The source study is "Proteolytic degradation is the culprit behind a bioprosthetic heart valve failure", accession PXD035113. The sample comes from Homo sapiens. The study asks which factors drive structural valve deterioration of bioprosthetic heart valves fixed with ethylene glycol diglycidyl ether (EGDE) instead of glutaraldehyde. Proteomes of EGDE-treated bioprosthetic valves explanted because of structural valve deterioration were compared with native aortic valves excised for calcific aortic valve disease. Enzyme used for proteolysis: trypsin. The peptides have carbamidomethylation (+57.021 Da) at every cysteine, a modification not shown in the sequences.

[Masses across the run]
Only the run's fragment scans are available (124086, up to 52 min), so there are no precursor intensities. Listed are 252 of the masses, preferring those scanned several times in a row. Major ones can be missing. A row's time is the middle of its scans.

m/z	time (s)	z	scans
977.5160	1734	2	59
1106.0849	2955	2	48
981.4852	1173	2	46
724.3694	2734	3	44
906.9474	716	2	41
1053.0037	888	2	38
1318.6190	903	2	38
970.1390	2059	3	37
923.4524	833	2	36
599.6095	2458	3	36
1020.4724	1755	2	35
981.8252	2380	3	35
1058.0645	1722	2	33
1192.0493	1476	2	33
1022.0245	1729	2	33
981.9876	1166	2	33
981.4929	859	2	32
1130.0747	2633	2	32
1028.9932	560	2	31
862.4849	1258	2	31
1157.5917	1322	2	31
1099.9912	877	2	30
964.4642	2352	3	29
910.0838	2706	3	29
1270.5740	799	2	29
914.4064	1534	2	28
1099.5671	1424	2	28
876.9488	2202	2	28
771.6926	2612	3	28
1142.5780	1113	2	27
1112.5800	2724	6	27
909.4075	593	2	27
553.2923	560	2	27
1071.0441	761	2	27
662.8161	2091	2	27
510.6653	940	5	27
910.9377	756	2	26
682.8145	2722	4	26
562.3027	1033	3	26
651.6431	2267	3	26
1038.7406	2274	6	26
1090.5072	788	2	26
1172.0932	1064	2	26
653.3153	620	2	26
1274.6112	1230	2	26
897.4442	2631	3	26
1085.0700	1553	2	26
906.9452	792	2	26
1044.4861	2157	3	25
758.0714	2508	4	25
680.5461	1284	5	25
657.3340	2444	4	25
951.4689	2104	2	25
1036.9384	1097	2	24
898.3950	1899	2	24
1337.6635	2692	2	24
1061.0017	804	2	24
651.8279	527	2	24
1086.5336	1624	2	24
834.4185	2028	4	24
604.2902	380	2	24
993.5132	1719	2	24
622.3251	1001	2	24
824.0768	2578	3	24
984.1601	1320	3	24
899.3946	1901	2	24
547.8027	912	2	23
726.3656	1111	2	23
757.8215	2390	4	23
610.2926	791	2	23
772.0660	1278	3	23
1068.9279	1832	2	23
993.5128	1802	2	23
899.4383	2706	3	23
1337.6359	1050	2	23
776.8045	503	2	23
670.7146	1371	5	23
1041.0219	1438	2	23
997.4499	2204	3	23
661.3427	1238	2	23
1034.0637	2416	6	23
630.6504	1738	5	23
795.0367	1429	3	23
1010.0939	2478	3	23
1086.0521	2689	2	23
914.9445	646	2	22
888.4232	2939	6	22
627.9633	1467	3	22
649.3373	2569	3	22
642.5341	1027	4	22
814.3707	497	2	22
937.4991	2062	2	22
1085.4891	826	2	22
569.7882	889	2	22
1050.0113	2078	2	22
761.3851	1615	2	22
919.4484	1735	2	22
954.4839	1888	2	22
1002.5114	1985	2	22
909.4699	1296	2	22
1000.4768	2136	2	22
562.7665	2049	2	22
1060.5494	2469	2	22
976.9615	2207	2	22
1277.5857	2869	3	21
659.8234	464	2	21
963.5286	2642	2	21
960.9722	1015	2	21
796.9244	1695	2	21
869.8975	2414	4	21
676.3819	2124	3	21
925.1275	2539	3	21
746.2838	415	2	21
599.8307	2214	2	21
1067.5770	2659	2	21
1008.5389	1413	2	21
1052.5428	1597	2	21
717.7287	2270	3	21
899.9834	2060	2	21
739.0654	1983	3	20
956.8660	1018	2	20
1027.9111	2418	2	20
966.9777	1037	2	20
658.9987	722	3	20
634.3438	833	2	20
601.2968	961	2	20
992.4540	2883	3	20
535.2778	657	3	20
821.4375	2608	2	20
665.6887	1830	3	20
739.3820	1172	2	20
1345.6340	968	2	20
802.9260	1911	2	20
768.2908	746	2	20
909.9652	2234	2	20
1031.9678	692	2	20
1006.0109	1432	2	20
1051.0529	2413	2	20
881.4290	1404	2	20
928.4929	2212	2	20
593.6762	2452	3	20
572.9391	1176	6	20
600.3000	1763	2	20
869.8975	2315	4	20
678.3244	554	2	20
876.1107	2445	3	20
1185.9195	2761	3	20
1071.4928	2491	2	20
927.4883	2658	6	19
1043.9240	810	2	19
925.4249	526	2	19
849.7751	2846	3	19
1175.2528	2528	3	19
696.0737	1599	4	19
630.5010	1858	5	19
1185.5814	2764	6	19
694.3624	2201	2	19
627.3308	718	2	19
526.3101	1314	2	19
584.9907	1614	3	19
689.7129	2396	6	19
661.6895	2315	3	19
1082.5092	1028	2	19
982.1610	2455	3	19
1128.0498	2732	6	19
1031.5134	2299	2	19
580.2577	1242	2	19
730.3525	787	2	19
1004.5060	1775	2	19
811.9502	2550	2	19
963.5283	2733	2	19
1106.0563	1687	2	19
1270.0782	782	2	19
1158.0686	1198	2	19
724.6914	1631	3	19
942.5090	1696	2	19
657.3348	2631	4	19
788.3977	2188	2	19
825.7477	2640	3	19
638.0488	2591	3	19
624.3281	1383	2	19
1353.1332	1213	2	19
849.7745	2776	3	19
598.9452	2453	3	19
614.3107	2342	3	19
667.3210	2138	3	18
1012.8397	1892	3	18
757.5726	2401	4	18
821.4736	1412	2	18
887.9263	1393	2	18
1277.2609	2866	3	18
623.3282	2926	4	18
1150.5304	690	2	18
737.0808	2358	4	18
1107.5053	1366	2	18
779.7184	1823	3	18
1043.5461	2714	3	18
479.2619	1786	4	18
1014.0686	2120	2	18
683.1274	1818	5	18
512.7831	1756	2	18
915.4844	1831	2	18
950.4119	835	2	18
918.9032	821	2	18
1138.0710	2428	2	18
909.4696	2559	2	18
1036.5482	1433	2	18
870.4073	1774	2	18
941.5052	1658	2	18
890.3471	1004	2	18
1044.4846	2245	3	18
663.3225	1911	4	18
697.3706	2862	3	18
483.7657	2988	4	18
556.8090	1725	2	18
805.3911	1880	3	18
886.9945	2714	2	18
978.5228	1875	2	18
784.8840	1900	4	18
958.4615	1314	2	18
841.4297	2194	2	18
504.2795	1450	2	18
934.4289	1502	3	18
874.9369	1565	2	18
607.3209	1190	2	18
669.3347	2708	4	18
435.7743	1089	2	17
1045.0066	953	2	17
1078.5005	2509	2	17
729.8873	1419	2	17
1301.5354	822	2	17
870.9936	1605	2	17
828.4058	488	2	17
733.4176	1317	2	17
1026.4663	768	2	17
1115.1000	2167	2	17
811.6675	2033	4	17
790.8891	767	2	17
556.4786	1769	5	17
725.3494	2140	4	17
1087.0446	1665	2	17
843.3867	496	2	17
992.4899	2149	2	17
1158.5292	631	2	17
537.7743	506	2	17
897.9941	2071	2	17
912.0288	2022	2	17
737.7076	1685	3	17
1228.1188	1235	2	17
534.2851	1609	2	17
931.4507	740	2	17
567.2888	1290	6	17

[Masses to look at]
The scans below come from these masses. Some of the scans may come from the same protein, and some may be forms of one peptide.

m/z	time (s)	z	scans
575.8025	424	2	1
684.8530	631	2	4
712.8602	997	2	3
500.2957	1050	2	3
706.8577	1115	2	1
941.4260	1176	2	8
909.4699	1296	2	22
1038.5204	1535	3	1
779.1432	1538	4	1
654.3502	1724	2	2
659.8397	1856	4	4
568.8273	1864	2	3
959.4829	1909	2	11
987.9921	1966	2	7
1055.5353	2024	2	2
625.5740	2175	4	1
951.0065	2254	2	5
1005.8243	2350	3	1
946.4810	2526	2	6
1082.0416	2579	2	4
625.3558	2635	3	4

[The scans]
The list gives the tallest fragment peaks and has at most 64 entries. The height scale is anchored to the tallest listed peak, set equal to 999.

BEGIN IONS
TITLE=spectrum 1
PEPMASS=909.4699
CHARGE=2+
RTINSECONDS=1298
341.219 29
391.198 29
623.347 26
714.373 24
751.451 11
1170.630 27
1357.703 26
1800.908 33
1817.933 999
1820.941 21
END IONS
Match: NYLAWYQQKPGQPPK - good, 90%
Protein: Immunoglobulin kappa variable 4-1 (IGKV4-1, P06312)
Peaks accounted for: y3 (341.219); b3 (391.198); y6 (623.347); y12²⁺ (714.373); y7 (751.451); y10 (1170.630); p (1817.933)

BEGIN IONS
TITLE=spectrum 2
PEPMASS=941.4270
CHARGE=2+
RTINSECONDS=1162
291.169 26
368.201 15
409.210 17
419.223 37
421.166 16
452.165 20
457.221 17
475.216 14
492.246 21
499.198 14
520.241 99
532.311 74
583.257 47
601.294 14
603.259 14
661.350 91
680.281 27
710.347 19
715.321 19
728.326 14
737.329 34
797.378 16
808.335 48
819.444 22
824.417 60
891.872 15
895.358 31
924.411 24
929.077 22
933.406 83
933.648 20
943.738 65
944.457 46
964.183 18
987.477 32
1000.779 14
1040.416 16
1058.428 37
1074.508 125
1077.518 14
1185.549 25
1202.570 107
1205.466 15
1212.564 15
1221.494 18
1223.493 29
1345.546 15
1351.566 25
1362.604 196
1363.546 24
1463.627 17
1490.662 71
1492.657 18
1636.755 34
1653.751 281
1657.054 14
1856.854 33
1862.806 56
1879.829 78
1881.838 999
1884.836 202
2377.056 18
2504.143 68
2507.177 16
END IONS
Match: VEYQCQSYYELQGSK - good, 90%
Protein: Complement factor H-related protein 4 (CFHR4, Q92496)
Peaks accounted for: y3 (291.169); y4 (419.223); a4 (492.246); b4 (520.241); y5 (532.311); y6 (661.350); b5 (680.281); y12-NH3²⁺ (737.329); b6 (808.335); y7 (824.417); y14²⁺ (891.872); b7 (895.358); y8 (987.477); b8-H2O (1040.416); b8 (1058.428); y9 (1074.508); y10-NH3 (1185.549); y10 (1202.570); b9 (1221.494); y11-NH3 (1345.546); y11 (1362.604); b11 (1463.627); y12 (1490.662); y13 (1653.751); p (1881.838)

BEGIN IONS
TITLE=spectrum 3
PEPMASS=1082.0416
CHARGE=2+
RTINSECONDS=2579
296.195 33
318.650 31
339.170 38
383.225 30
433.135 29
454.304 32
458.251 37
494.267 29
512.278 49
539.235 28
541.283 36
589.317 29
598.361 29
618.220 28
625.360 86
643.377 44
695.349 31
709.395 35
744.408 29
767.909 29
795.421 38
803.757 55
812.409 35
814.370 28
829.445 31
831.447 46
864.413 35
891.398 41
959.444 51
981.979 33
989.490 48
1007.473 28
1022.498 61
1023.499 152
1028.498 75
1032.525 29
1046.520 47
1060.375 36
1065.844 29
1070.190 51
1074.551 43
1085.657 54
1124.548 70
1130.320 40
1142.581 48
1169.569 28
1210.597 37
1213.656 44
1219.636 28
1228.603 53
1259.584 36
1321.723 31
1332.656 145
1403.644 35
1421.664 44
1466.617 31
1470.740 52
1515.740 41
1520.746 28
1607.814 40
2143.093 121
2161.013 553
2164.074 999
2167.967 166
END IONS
Match: LSLESLTSYFSIESSTKGDV - good, 90%
Protein: Apolipoprotein B-100 (APOB, P04114)
Peaks accounted for: b3-H2O (296.195); b5-H2O (512.278); b6-H2O (625.360); b7 (744.408); b8 (831.447); y18²⁺ (981.979); y10 (1022.498); b19²⁺ (1023.499); y11 (1169.569); b11-H2O (1210.597); b11 (1228.603); b13 (1470.740)

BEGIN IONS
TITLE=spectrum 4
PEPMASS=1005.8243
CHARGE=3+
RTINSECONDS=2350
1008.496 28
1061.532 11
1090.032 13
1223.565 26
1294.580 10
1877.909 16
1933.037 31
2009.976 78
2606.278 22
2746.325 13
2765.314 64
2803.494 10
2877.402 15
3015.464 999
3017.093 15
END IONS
Match: HLCGGSIIGNQWILTAAHCFYGVESPK - tentative, 60%
Protein: Coagulation factor XI (F11, P03951), if the peptide is right
Peaks accounted for: y10 (1223.565); y11 (1294.580); y25 (2765.314); p (3015.464)

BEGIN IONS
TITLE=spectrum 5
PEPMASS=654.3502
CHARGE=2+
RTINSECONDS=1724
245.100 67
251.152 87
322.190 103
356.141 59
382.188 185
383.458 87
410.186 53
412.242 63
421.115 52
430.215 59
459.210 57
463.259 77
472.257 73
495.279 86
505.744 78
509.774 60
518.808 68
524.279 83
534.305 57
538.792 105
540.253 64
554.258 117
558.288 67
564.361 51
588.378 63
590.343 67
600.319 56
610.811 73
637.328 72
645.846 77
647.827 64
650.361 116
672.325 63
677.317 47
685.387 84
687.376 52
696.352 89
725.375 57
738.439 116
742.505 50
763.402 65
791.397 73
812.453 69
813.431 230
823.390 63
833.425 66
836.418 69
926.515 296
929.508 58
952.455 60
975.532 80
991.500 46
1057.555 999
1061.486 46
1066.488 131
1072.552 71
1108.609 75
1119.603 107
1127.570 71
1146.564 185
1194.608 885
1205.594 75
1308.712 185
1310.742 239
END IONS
Match: LHMLQISYFR - firm, 99%
Protein: Endothelial protein C receptor (PROCR, Q9UNN8)
Peaks accounted for: b2 (251.152); y2 (322.190); b3 (382.188); b4 (495.279); b9-H2O²⁺ (558.288); p-NH3²⁺ (645.846); y6 (813.431); y7 (926.515); y8 (1057.555); y9 (1194.608)

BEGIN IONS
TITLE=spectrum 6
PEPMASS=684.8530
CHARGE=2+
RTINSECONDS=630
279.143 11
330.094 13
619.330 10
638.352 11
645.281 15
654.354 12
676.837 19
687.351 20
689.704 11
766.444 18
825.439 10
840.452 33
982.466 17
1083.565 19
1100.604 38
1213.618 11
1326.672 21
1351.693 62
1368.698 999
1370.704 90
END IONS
Match: MHLYGLHEGRR - good, 90%
Protein: Tenascin-X (TNXB, P22105)
Peaks accounted for: y10²⁺ (619.330); y5 (654.354); y9-NH3 (1083.565); y9 (1100.604); p (1368.698)

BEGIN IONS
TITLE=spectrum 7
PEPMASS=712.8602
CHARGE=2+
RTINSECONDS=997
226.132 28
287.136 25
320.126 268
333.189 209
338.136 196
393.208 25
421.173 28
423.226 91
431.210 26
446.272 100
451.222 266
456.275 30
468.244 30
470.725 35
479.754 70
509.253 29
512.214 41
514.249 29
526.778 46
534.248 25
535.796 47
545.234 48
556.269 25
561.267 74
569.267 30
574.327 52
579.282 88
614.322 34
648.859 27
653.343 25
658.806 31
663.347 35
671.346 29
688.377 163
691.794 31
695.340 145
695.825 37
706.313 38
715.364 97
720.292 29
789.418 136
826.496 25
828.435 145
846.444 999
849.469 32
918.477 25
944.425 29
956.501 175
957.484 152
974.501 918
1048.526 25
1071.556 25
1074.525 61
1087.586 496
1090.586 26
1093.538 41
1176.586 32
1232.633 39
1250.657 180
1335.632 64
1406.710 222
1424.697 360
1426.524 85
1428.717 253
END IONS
Match: SSYLQGTNQITGR - firm, 99%
Protein: Apolipoprotein B-100 (APOB, P04114)
Peaks accounted for: int QGT (287.136); b3-H2O (320.126); y3 (333.189); b3 (338.136); a4 (423.226); y4 (446.272); b4 (451.222); b5-H2O (561.267); y5 (574.327); b5 (579.282); y6-NH3 (671.346); y6 (688.377); y7 (789.418); y8-H2O (828.435); y8 (846.444); y9-H2O (956.501); y9-NH3 (957.484); y9 (974.501); b10-H2O (1074.525); y10 (1087.586); y11-H2O (1232.633); y11 (1250.657)

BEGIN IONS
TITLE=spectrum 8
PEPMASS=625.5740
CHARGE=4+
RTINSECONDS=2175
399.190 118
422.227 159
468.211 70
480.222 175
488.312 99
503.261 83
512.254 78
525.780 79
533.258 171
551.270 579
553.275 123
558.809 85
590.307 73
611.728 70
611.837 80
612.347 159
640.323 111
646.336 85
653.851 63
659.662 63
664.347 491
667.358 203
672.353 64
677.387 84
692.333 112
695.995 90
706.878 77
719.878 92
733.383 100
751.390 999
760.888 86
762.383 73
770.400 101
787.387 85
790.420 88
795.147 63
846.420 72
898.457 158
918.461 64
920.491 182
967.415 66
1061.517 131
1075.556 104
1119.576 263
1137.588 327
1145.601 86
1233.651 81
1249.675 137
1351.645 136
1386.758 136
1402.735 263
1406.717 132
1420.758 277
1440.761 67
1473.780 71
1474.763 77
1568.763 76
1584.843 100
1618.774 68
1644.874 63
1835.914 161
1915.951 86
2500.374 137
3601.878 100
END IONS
Match: GAVDHKLSLESLTSYFSIESSTK - good, 90%
Protein: Apolipoprotein B-100 (APOB, P04114)
Peaks accounted for: y4 (422.227); b5 (480.222); b10²⁺ (525.780); y5-H2O (533.258); y5 (551.270); b6-H2O (590.307); y6-H2O (646.336); y6 (664.347); b13-H2O²⁺ (667.358); b14²⁺ (719.878); y7-H2O (733.383); y7 (751.390); b8-H2O (790.420); y15²⁺ (846.420); y8 (898.457); b17²⁺ (918.461); y9 (1061.517); b11-H2O (1119.576); b11 (1137.588); b12-NH3 (1233.651); b14-H2O (1420.758); b17 (1835.914)

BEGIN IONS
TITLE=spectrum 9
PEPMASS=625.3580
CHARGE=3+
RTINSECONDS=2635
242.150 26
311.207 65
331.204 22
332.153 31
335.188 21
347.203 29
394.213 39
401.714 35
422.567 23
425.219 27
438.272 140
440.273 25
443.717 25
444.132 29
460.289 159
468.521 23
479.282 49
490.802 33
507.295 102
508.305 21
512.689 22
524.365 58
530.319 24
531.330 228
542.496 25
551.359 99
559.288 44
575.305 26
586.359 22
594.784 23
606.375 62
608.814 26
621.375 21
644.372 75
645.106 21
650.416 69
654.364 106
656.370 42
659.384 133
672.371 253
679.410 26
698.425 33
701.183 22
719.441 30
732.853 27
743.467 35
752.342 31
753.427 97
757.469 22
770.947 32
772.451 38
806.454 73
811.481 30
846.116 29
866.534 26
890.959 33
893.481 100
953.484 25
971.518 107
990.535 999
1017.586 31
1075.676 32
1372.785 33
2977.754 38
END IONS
Match: FSVPAGIVIPSFQALTAR - firm, 99%
Protein: Apolipoprotein B-100 (APOB, P04114)
Peaks accounted for: int AGI (242.150); y3 (347.203); int PAGIV (438.272); y4 (460.289); y5 (531.330); int PAGIVI (551.359); b6 (559.288); b7-H2O (654.364); y6 (659.384); b7 (672.371); b8-H2O (753.427); y15²⁺ (770.947); y7 (806.454); y16-H2O²⁺ (811.481); y8 (893.481); y9 (990.535); y13 (1372.785)

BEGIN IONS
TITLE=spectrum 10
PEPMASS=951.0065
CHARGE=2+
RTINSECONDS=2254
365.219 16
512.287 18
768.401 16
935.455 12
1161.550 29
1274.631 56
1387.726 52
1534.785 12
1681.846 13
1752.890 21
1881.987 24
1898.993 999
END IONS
Match: RHFTIDDFEIGRPLGK - tentative, 60%
Protein: Aurora kinase B (AURKB, Q96GD4), if the peptide is right
Peaks accounted for: b9 (1161.550); b10 (1274.631)

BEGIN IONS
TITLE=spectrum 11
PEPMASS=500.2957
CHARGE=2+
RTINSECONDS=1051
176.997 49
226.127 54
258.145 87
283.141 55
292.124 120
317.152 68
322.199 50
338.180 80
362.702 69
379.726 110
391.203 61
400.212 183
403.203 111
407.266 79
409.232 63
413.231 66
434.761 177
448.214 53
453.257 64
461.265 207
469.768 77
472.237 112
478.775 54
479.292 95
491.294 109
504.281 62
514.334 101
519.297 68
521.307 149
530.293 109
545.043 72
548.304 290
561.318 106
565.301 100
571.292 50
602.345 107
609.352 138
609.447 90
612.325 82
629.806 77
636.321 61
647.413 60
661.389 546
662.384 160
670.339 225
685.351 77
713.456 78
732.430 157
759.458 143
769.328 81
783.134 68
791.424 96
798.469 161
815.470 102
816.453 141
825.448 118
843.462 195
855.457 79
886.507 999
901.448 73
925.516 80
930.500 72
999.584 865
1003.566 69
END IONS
Match: LAT[-18.0106]ALSLSNK - good, 90%
Protein: Apolipoprotein B-100 (APOB, P04114)
Peaks accounted for: y4 (461.265); p-H2O²⁺ (491.294); b6-H2O (521.307); y5-H2O (530.293); y5 (548.304); y6 (661.389); y7 (732.430); y8 (815.470); y9 (886.507); p (999.584)

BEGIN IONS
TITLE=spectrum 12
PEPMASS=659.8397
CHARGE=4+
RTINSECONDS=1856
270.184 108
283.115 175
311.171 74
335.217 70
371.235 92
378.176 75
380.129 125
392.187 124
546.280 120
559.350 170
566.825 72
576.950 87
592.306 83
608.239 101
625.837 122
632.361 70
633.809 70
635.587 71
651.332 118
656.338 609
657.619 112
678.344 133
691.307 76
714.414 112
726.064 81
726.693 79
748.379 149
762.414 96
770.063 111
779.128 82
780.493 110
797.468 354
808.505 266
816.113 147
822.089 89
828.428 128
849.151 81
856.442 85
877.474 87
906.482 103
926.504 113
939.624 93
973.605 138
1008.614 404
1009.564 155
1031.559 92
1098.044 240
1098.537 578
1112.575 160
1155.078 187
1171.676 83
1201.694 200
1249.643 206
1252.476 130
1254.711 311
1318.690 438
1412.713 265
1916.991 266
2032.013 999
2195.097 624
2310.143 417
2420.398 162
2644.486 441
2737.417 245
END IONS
Match: ATGVLYDYVNKYHWEHTGLTLR - firm, 99%
Protein: Apolipoprotein B-100 (APOB, P04114)
Peaks accounted for: int GVL (270.184); b4-H2O (311.171); y3-H2O (371.235); y5 (559.350); y18³⁺ (770.063); y7 (797.468); y20³⁺ (822.089); y14²⁺ (877.474); y8 (926.504); y17²⁺ (1098.044); y17²⁺ isotope (1098.537); y9 (1112.575); y10 (1249.643); y11 (1412.713); y15 (1916.991); y16 (2032.013); y17 (2195.097)

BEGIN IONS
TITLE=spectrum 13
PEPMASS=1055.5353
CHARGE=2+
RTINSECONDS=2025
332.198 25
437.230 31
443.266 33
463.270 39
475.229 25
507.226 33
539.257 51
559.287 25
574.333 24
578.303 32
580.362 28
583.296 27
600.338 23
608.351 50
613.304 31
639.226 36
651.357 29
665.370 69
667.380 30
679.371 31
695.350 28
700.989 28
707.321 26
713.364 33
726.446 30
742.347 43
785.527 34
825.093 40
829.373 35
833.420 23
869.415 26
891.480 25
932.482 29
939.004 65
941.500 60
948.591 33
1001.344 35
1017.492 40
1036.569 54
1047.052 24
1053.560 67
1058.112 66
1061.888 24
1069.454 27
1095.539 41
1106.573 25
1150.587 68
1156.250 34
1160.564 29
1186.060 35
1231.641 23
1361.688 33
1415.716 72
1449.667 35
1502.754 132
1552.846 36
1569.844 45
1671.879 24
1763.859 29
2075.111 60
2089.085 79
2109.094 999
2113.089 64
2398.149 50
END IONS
Match: YALFLSPSAQQASWQVSAR - fair, 70%
Protein: Apolipoprotein B-100 (APOB, P04114), if the peptide is right
Peaks accounted for: b5 (608.351); y7 (833.420); b9-H2O (932.482); p-NH3²⁺ (1047.052); y10 (1160.564); y11 (1231.641); y13 (1415.716); y14 (1502.754)

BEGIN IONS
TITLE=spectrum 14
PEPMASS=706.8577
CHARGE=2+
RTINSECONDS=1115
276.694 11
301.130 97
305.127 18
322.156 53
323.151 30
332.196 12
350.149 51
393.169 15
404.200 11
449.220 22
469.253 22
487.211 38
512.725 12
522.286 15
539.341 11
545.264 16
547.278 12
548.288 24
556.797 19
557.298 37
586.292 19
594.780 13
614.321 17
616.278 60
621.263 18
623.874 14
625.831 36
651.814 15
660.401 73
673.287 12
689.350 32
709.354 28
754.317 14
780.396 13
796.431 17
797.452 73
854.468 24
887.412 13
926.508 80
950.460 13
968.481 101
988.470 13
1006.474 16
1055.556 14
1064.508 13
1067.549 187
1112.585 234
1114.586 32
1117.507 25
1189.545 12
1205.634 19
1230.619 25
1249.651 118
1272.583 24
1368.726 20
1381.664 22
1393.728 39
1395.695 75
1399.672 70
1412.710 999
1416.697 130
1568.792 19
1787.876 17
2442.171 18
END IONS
Relative to scan 12, the neutral mass is about 1223.63 Da lighter. Shared peaks include scan 12's y8, y9 and y10.
Match: YHWEHTGLTLR - firm, 99%
Protein: Apolipoprotein B-100 (APOB, P04114)
Peaks accounted for: b2 (301.130); b3 (487.211); y9-NH3²⁺ (548.288); y9²⁺ (556.797); y6 (660.401); y8 (926.508); y9 (1112.585); y10 (1249.651); p (1412.710)

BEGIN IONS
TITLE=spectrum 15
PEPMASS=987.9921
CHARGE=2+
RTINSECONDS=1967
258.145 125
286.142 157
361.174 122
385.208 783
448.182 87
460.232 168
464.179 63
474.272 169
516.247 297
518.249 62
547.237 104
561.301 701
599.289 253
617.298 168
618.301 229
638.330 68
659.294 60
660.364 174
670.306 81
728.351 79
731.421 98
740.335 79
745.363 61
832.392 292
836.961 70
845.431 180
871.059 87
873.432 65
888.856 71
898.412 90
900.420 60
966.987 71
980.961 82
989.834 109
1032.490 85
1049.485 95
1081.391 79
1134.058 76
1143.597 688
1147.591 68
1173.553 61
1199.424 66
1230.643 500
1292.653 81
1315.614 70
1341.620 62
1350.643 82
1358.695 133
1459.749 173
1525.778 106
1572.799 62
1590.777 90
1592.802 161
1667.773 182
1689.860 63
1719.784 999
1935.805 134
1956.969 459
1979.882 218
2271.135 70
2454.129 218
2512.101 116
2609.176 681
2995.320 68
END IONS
Match: GDIVMTQSPDSLAVSLGER - firm, 99%
Protein: Immunoglobulin kappa variable 4-1 (IGKV4-1, P06312)
Peaks accounted for: a3 (258.145); b3 (286.142); b4 (385.208); y4 (474.272); b5 (516.247); y5 (561.301); b6-H2O (599.289); b6 (617.298); y6 (660.364); b7 (745.363); b8 (832.392); y16²⁺ (845.431); y11 (1143.597); y12 (1230.643); b13 (1315.614); y13 (1358.695); y14 (1459.749); y15-H2O (1572.799); y15 (1590.777); y16 (1689.860)

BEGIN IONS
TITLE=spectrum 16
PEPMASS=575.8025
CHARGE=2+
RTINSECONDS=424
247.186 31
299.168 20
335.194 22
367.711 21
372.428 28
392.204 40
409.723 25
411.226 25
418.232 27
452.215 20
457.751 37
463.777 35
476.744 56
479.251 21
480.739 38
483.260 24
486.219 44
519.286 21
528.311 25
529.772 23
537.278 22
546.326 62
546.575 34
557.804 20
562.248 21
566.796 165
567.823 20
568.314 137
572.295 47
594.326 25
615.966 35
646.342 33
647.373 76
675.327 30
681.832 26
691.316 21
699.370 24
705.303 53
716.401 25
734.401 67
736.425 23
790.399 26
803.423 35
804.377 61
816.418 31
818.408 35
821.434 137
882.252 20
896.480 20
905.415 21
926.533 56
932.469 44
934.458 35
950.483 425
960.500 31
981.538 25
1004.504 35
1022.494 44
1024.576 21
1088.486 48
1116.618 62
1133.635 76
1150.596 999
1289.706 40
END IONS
Match: SIESSTKGDVK - firm, 99%
Protein: Apolipoprotein B-100 (APOB, P04114)
Peaks accounted for: y7²⁺ (367.711); y8²⁺ (411.226); y4 (418.232); b5-H2O (486.219); y5-H2O (528.311); y5 (546.326); p-H2O²⁺ (566.796); y6 (647.373); y7-H2O (716.401); y7 (734.401); b8 (790.399); y8-H2O (803.423); y8 (821.434); b9 (905.415); y9-H2O (932.469); y9 (950.483); b10 (1004.504); p (1150.596)

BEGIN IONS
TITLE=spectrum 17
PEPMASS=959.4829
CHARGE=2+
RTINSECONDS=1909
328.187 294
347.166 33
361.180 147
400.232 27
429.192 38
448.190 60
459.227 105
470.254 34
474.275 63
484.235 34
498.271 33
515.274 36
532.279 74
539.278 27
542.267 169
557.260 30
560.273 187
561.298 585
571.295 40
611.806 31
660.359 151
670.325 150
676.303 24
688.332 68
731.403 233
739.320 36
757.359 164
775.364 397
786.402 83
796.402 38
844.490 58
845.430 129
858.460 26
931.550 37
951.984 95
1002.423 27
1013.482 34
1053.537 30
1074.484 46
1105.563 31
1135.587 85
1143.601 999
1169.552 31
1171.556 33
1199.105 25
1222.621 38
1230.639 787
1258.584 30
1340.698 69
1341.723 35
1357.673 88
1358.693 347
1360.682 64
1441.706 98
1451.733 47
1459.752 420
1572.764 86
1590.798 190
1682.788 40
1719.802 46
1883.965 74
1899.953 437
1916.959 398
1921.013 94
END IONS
Against scan 15, this peptide measures about 57.02 Da lighter. The peaks in common include scan 15's y5, y6, y11, y12, y13, y14, y15 and y16²⁺. Shifted by that mass: scan 15's b4 to 328.187 (b3 here), b5 to 459.227 (b4 here), b6 to 560.273 (b5 here), b7 to 688.332 (b6 here), b8 to 775.364 (b7 here).
Match: DIVMTQSPDSLAVSLGER - firm, 99%
Protein: Immunoglobulin kappa variable 4-1 (IGKV4-1, P06312)
Peaks accounted for: b3 (328.187); y3 (361.180); int MTQS (448.190); b4 (459.227); y4 (474.275); y10-NH3²⁺ (515.274); a5 (532.279); b5-H2O (542.267); b5 (560.273); y5 (561.298); y6 (660.359); b6-H2O (670.325); b6 (688.332); y7 (731.403); b7-H2O (757.359); b7 (775.364); y8 (844.490); y16²⁺ (845.430); b10 (1074.484); y11 (1143.601); b11-H2O (1169.552); y12 (1230.639); b12 (1258.584); y13-H2O (1340.698); b13 (1357.673); y13 (1358.693); y14-H2O (1441.706); y14 (1459.752); y15-H2O (1572.764); y15 (1590.798)

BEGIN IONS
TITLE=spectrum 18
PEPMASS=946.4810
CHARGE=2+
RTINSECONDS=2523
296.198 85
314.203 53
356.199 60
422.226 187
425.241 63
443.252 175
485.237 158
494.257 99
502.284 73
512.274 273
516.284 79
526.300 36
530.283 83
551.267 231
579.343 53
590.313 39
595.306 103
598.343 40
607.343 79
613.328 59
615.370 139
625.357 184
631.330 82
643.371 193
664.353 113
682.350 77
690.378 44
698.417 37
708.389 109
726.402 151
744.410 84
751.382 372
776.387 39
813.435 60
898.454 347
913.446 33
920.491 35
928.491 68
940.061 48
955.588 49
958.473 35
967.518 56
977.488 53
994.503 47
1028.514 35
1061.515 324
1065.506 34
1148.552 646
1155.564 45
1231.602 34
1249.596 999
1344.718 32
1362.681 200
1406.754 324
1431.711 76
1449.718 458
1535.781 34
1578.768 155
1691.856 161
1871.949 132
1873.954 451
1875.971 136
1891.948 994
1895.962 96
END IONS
Against scan 3, this peptide measures about 271.12 Da lighter. The peaks in common include that scan's b7. Shifted by that mass: that scan's y10 to 751.382 (y7 here), y11 to 898.454 (y8 here).
Match: LSLESLTSYFSIESSTK - firm, 99%
Protein: Apolipoprotein B-100 (APOB, P04114)
Peaks accounted for: b3-H2O (296.198); b3 (314.203); y4 (422.226); b4-H2O (425.241); b4 (443.252); b5-H2O (512.274); b5 (530.283); y5 (551.267); a6 (615.370); b6-H2O (625.357); b6 (643.371); y6 (664.353); b7-H2O (726.402); b7 (744.410); y7 (751.382); b8-H2O (813.435); y8 (898.454); b9 (994.503); y9 (1061.515); y10 (1148.552); y11-H2O (1231.602); y11 (1249.596); y12 (1362.681); y13-H2O (1431.711); y13 (1449.718); y14 (1578.768); y15 (1691.856); p (1891.948)
Further peaks fit a co-eluting peptide: QNLEPLFEQYINNLR, charge 2, m/z 945.99; its peaks: b4 (485.237); y7 (920.491); y11 (1406.754); y12 (1535.781)

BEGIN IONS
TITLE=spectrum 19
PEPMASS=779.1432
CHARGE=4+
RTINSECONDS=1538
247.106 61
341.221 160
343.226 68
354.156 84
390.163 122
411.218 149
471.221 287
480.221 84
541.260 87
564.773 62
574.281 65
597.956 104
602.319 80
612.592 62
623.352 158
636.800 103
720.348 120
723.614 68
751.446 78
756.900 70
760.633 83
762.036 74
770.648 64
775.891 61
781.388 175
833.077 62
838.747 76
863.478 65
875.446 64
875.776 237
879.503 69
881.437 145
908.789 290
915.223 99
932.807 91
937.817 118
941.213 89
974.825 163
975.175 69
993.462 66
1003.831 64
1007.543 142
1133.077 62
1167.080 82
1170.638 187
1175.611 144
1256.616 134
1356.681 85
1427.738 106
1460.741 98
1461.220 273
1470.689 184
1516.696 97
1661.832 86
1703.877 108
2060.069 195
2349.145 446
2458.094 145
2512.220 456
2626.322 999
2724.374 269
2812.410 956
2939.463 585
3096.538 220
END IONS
Match: SSQSVLYSSN[+0.9840]NKNYLAWYQQKPGQPPK - speculative, 25% or SSQSVLYSSNN[+0.9840]KNYLAWYQQKPGQPPK - speculative, 25% or SSQSVLYSSNNKN[+0.9840]YLAWYQQKPGQPPK - speculative, 20% or SSQSVLYSSNNKNYLAWYQQKPGQPPK isolated at M+1 - speculative, 20%
Protein: Immunoglobulin kappa variable 4-1 (IGKV4-1, P06312)
Peaks accounted for (top candidate): y3 (341.221); b4 (390.163); b5-H2O (471.221); b6 (602.319); y6 (623.352); y7 (751.446); y22³⁺ (875.776); y8 (879.503); y23³⁺ (908.789); y24³⁺ (937.817); y10 (1170.638); y21²⁺ (1256.616); y12 (1427.738); y25-H2O²⁺ (1461.220); y14 (1703.877); y17 (2060.069); y20 (2349.145); y21 (2512.220); y23 (2724.374); y25 (2939.463)

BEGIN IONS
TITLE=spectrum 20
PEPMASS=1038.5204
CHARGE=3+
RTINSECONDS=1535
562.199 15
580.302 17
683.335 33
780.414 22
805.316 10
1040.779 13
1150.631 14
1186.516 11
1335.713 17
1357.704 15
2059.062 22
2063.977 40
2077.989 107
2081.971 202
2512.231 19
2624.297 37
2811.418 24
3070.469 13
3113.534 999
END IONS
Match: none found

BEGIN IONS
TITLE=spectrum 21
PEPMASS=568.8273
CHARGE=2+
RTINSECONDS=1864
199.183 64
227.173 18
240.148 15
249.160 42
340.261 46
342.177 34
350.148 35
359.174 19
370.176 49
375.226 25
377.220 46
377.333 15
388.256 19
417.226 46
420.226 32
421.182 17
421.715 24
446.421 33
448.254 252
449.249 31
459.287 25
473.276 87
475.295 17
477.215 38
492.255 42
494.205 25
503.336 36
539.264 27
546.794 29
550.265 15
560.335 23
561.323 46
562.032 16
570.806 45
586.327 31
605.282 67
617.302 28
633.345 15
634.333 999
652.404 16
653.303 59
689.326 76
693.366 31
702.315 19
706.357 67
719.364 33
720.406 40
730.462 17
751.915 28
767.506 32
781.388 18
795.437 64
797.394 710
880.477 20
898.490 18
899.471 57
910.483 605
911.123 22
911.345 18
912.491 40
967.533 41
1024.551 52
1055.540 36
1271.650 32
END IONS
Match: LLIYWASTR[+14.0157] - good, 85%
Protein: Immunoglobulin kappa variable 4-1 (IGKV4-1, P06312)
Peaks accounted for: a2 (199.183); b3 (340.261); y3 (377.220); y4 (448.254); y5-NH3 (617.302); y5 (634.333); y6 (797.394); y7 (910.483)

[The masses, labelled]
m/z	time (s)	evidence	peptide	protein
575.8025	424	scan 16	SIESSTKGDVK	APOB
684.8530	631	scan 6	MHLYGLHEGRR	TNXB
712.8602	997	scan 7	SSYLQGTNQITGR	APOB
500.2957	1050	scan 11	LAT[-18.0106]ALSLSNK	APOB
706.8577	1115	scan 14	YHWEHTGLTLR	APOB
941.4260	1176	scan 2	VEYQCQSYYELQGSK	CFHR4
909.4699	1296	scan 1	NYLAWYQQKPGQPPK	IGKV4-1
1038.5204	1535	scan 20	unknown	-
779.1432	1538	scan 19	SSQSVLYSSN[+0.9840]NKNYLAWYQQKPGQPPK (modification uncertain)	IGKV4-1
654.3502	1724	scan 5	LHMLQISYFR	PROCR
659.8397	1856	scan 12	ATGVLYDYVNKYHWEHTGLTLR	APOB
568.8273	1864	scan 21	LLIYWASTR[+14.0157]	IGKV4-1
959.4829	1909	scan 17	DIVMTQSPDSLAVSLGER	IGKV4-1
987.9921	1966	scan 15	GDIVMTQSPDSLAVSLGER	IGKV4-1
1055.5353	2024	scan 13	YALFLSPSAQQASWQVSAR (uncertain)	APOB, if the peptide is right
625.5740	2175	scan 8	GAVDHKLSLESLTSYFSIESSTK	APOB
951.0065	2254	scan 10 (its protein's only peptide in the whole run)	RHFTIDDFEIGRPLGK (uncertain)	AURKB, if the peptide is right (rests on one peptide)
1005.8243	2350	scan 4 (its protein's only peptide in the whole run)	HLCGGSIIGNQWILTAAHCFYGVESPK (uncertain)	F11, if the peptide is right (rests on one peptide)
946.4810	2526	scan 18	LSLESLTSYFSIESSTK	APOB
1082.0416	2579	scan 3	LSLESLTSYFSIESSTKGDV	APOB
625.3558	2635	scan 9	FSVPAGIVIPSFQALTAR	APOB

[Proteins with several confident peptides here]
- Scans 1, 15, 17, 19 and 21: 5 peptides of Immunoglobulin kappa variable 4-1 (IGKV4-1, P06312). These scans cover residues 20-38 and 45-80 of its 121 residues.
- Scans 3, 7, 8, 9, 11, 12, 14, 16 and 18: 9 peptides of Apolipoprotein B-100 (APOB, P04114). These scans cover residues 1524-1536, 3395-3404, 3475-3501, 3869-3886 and 4077-4098 of its 4563 residues. Scan 13 may belong here too.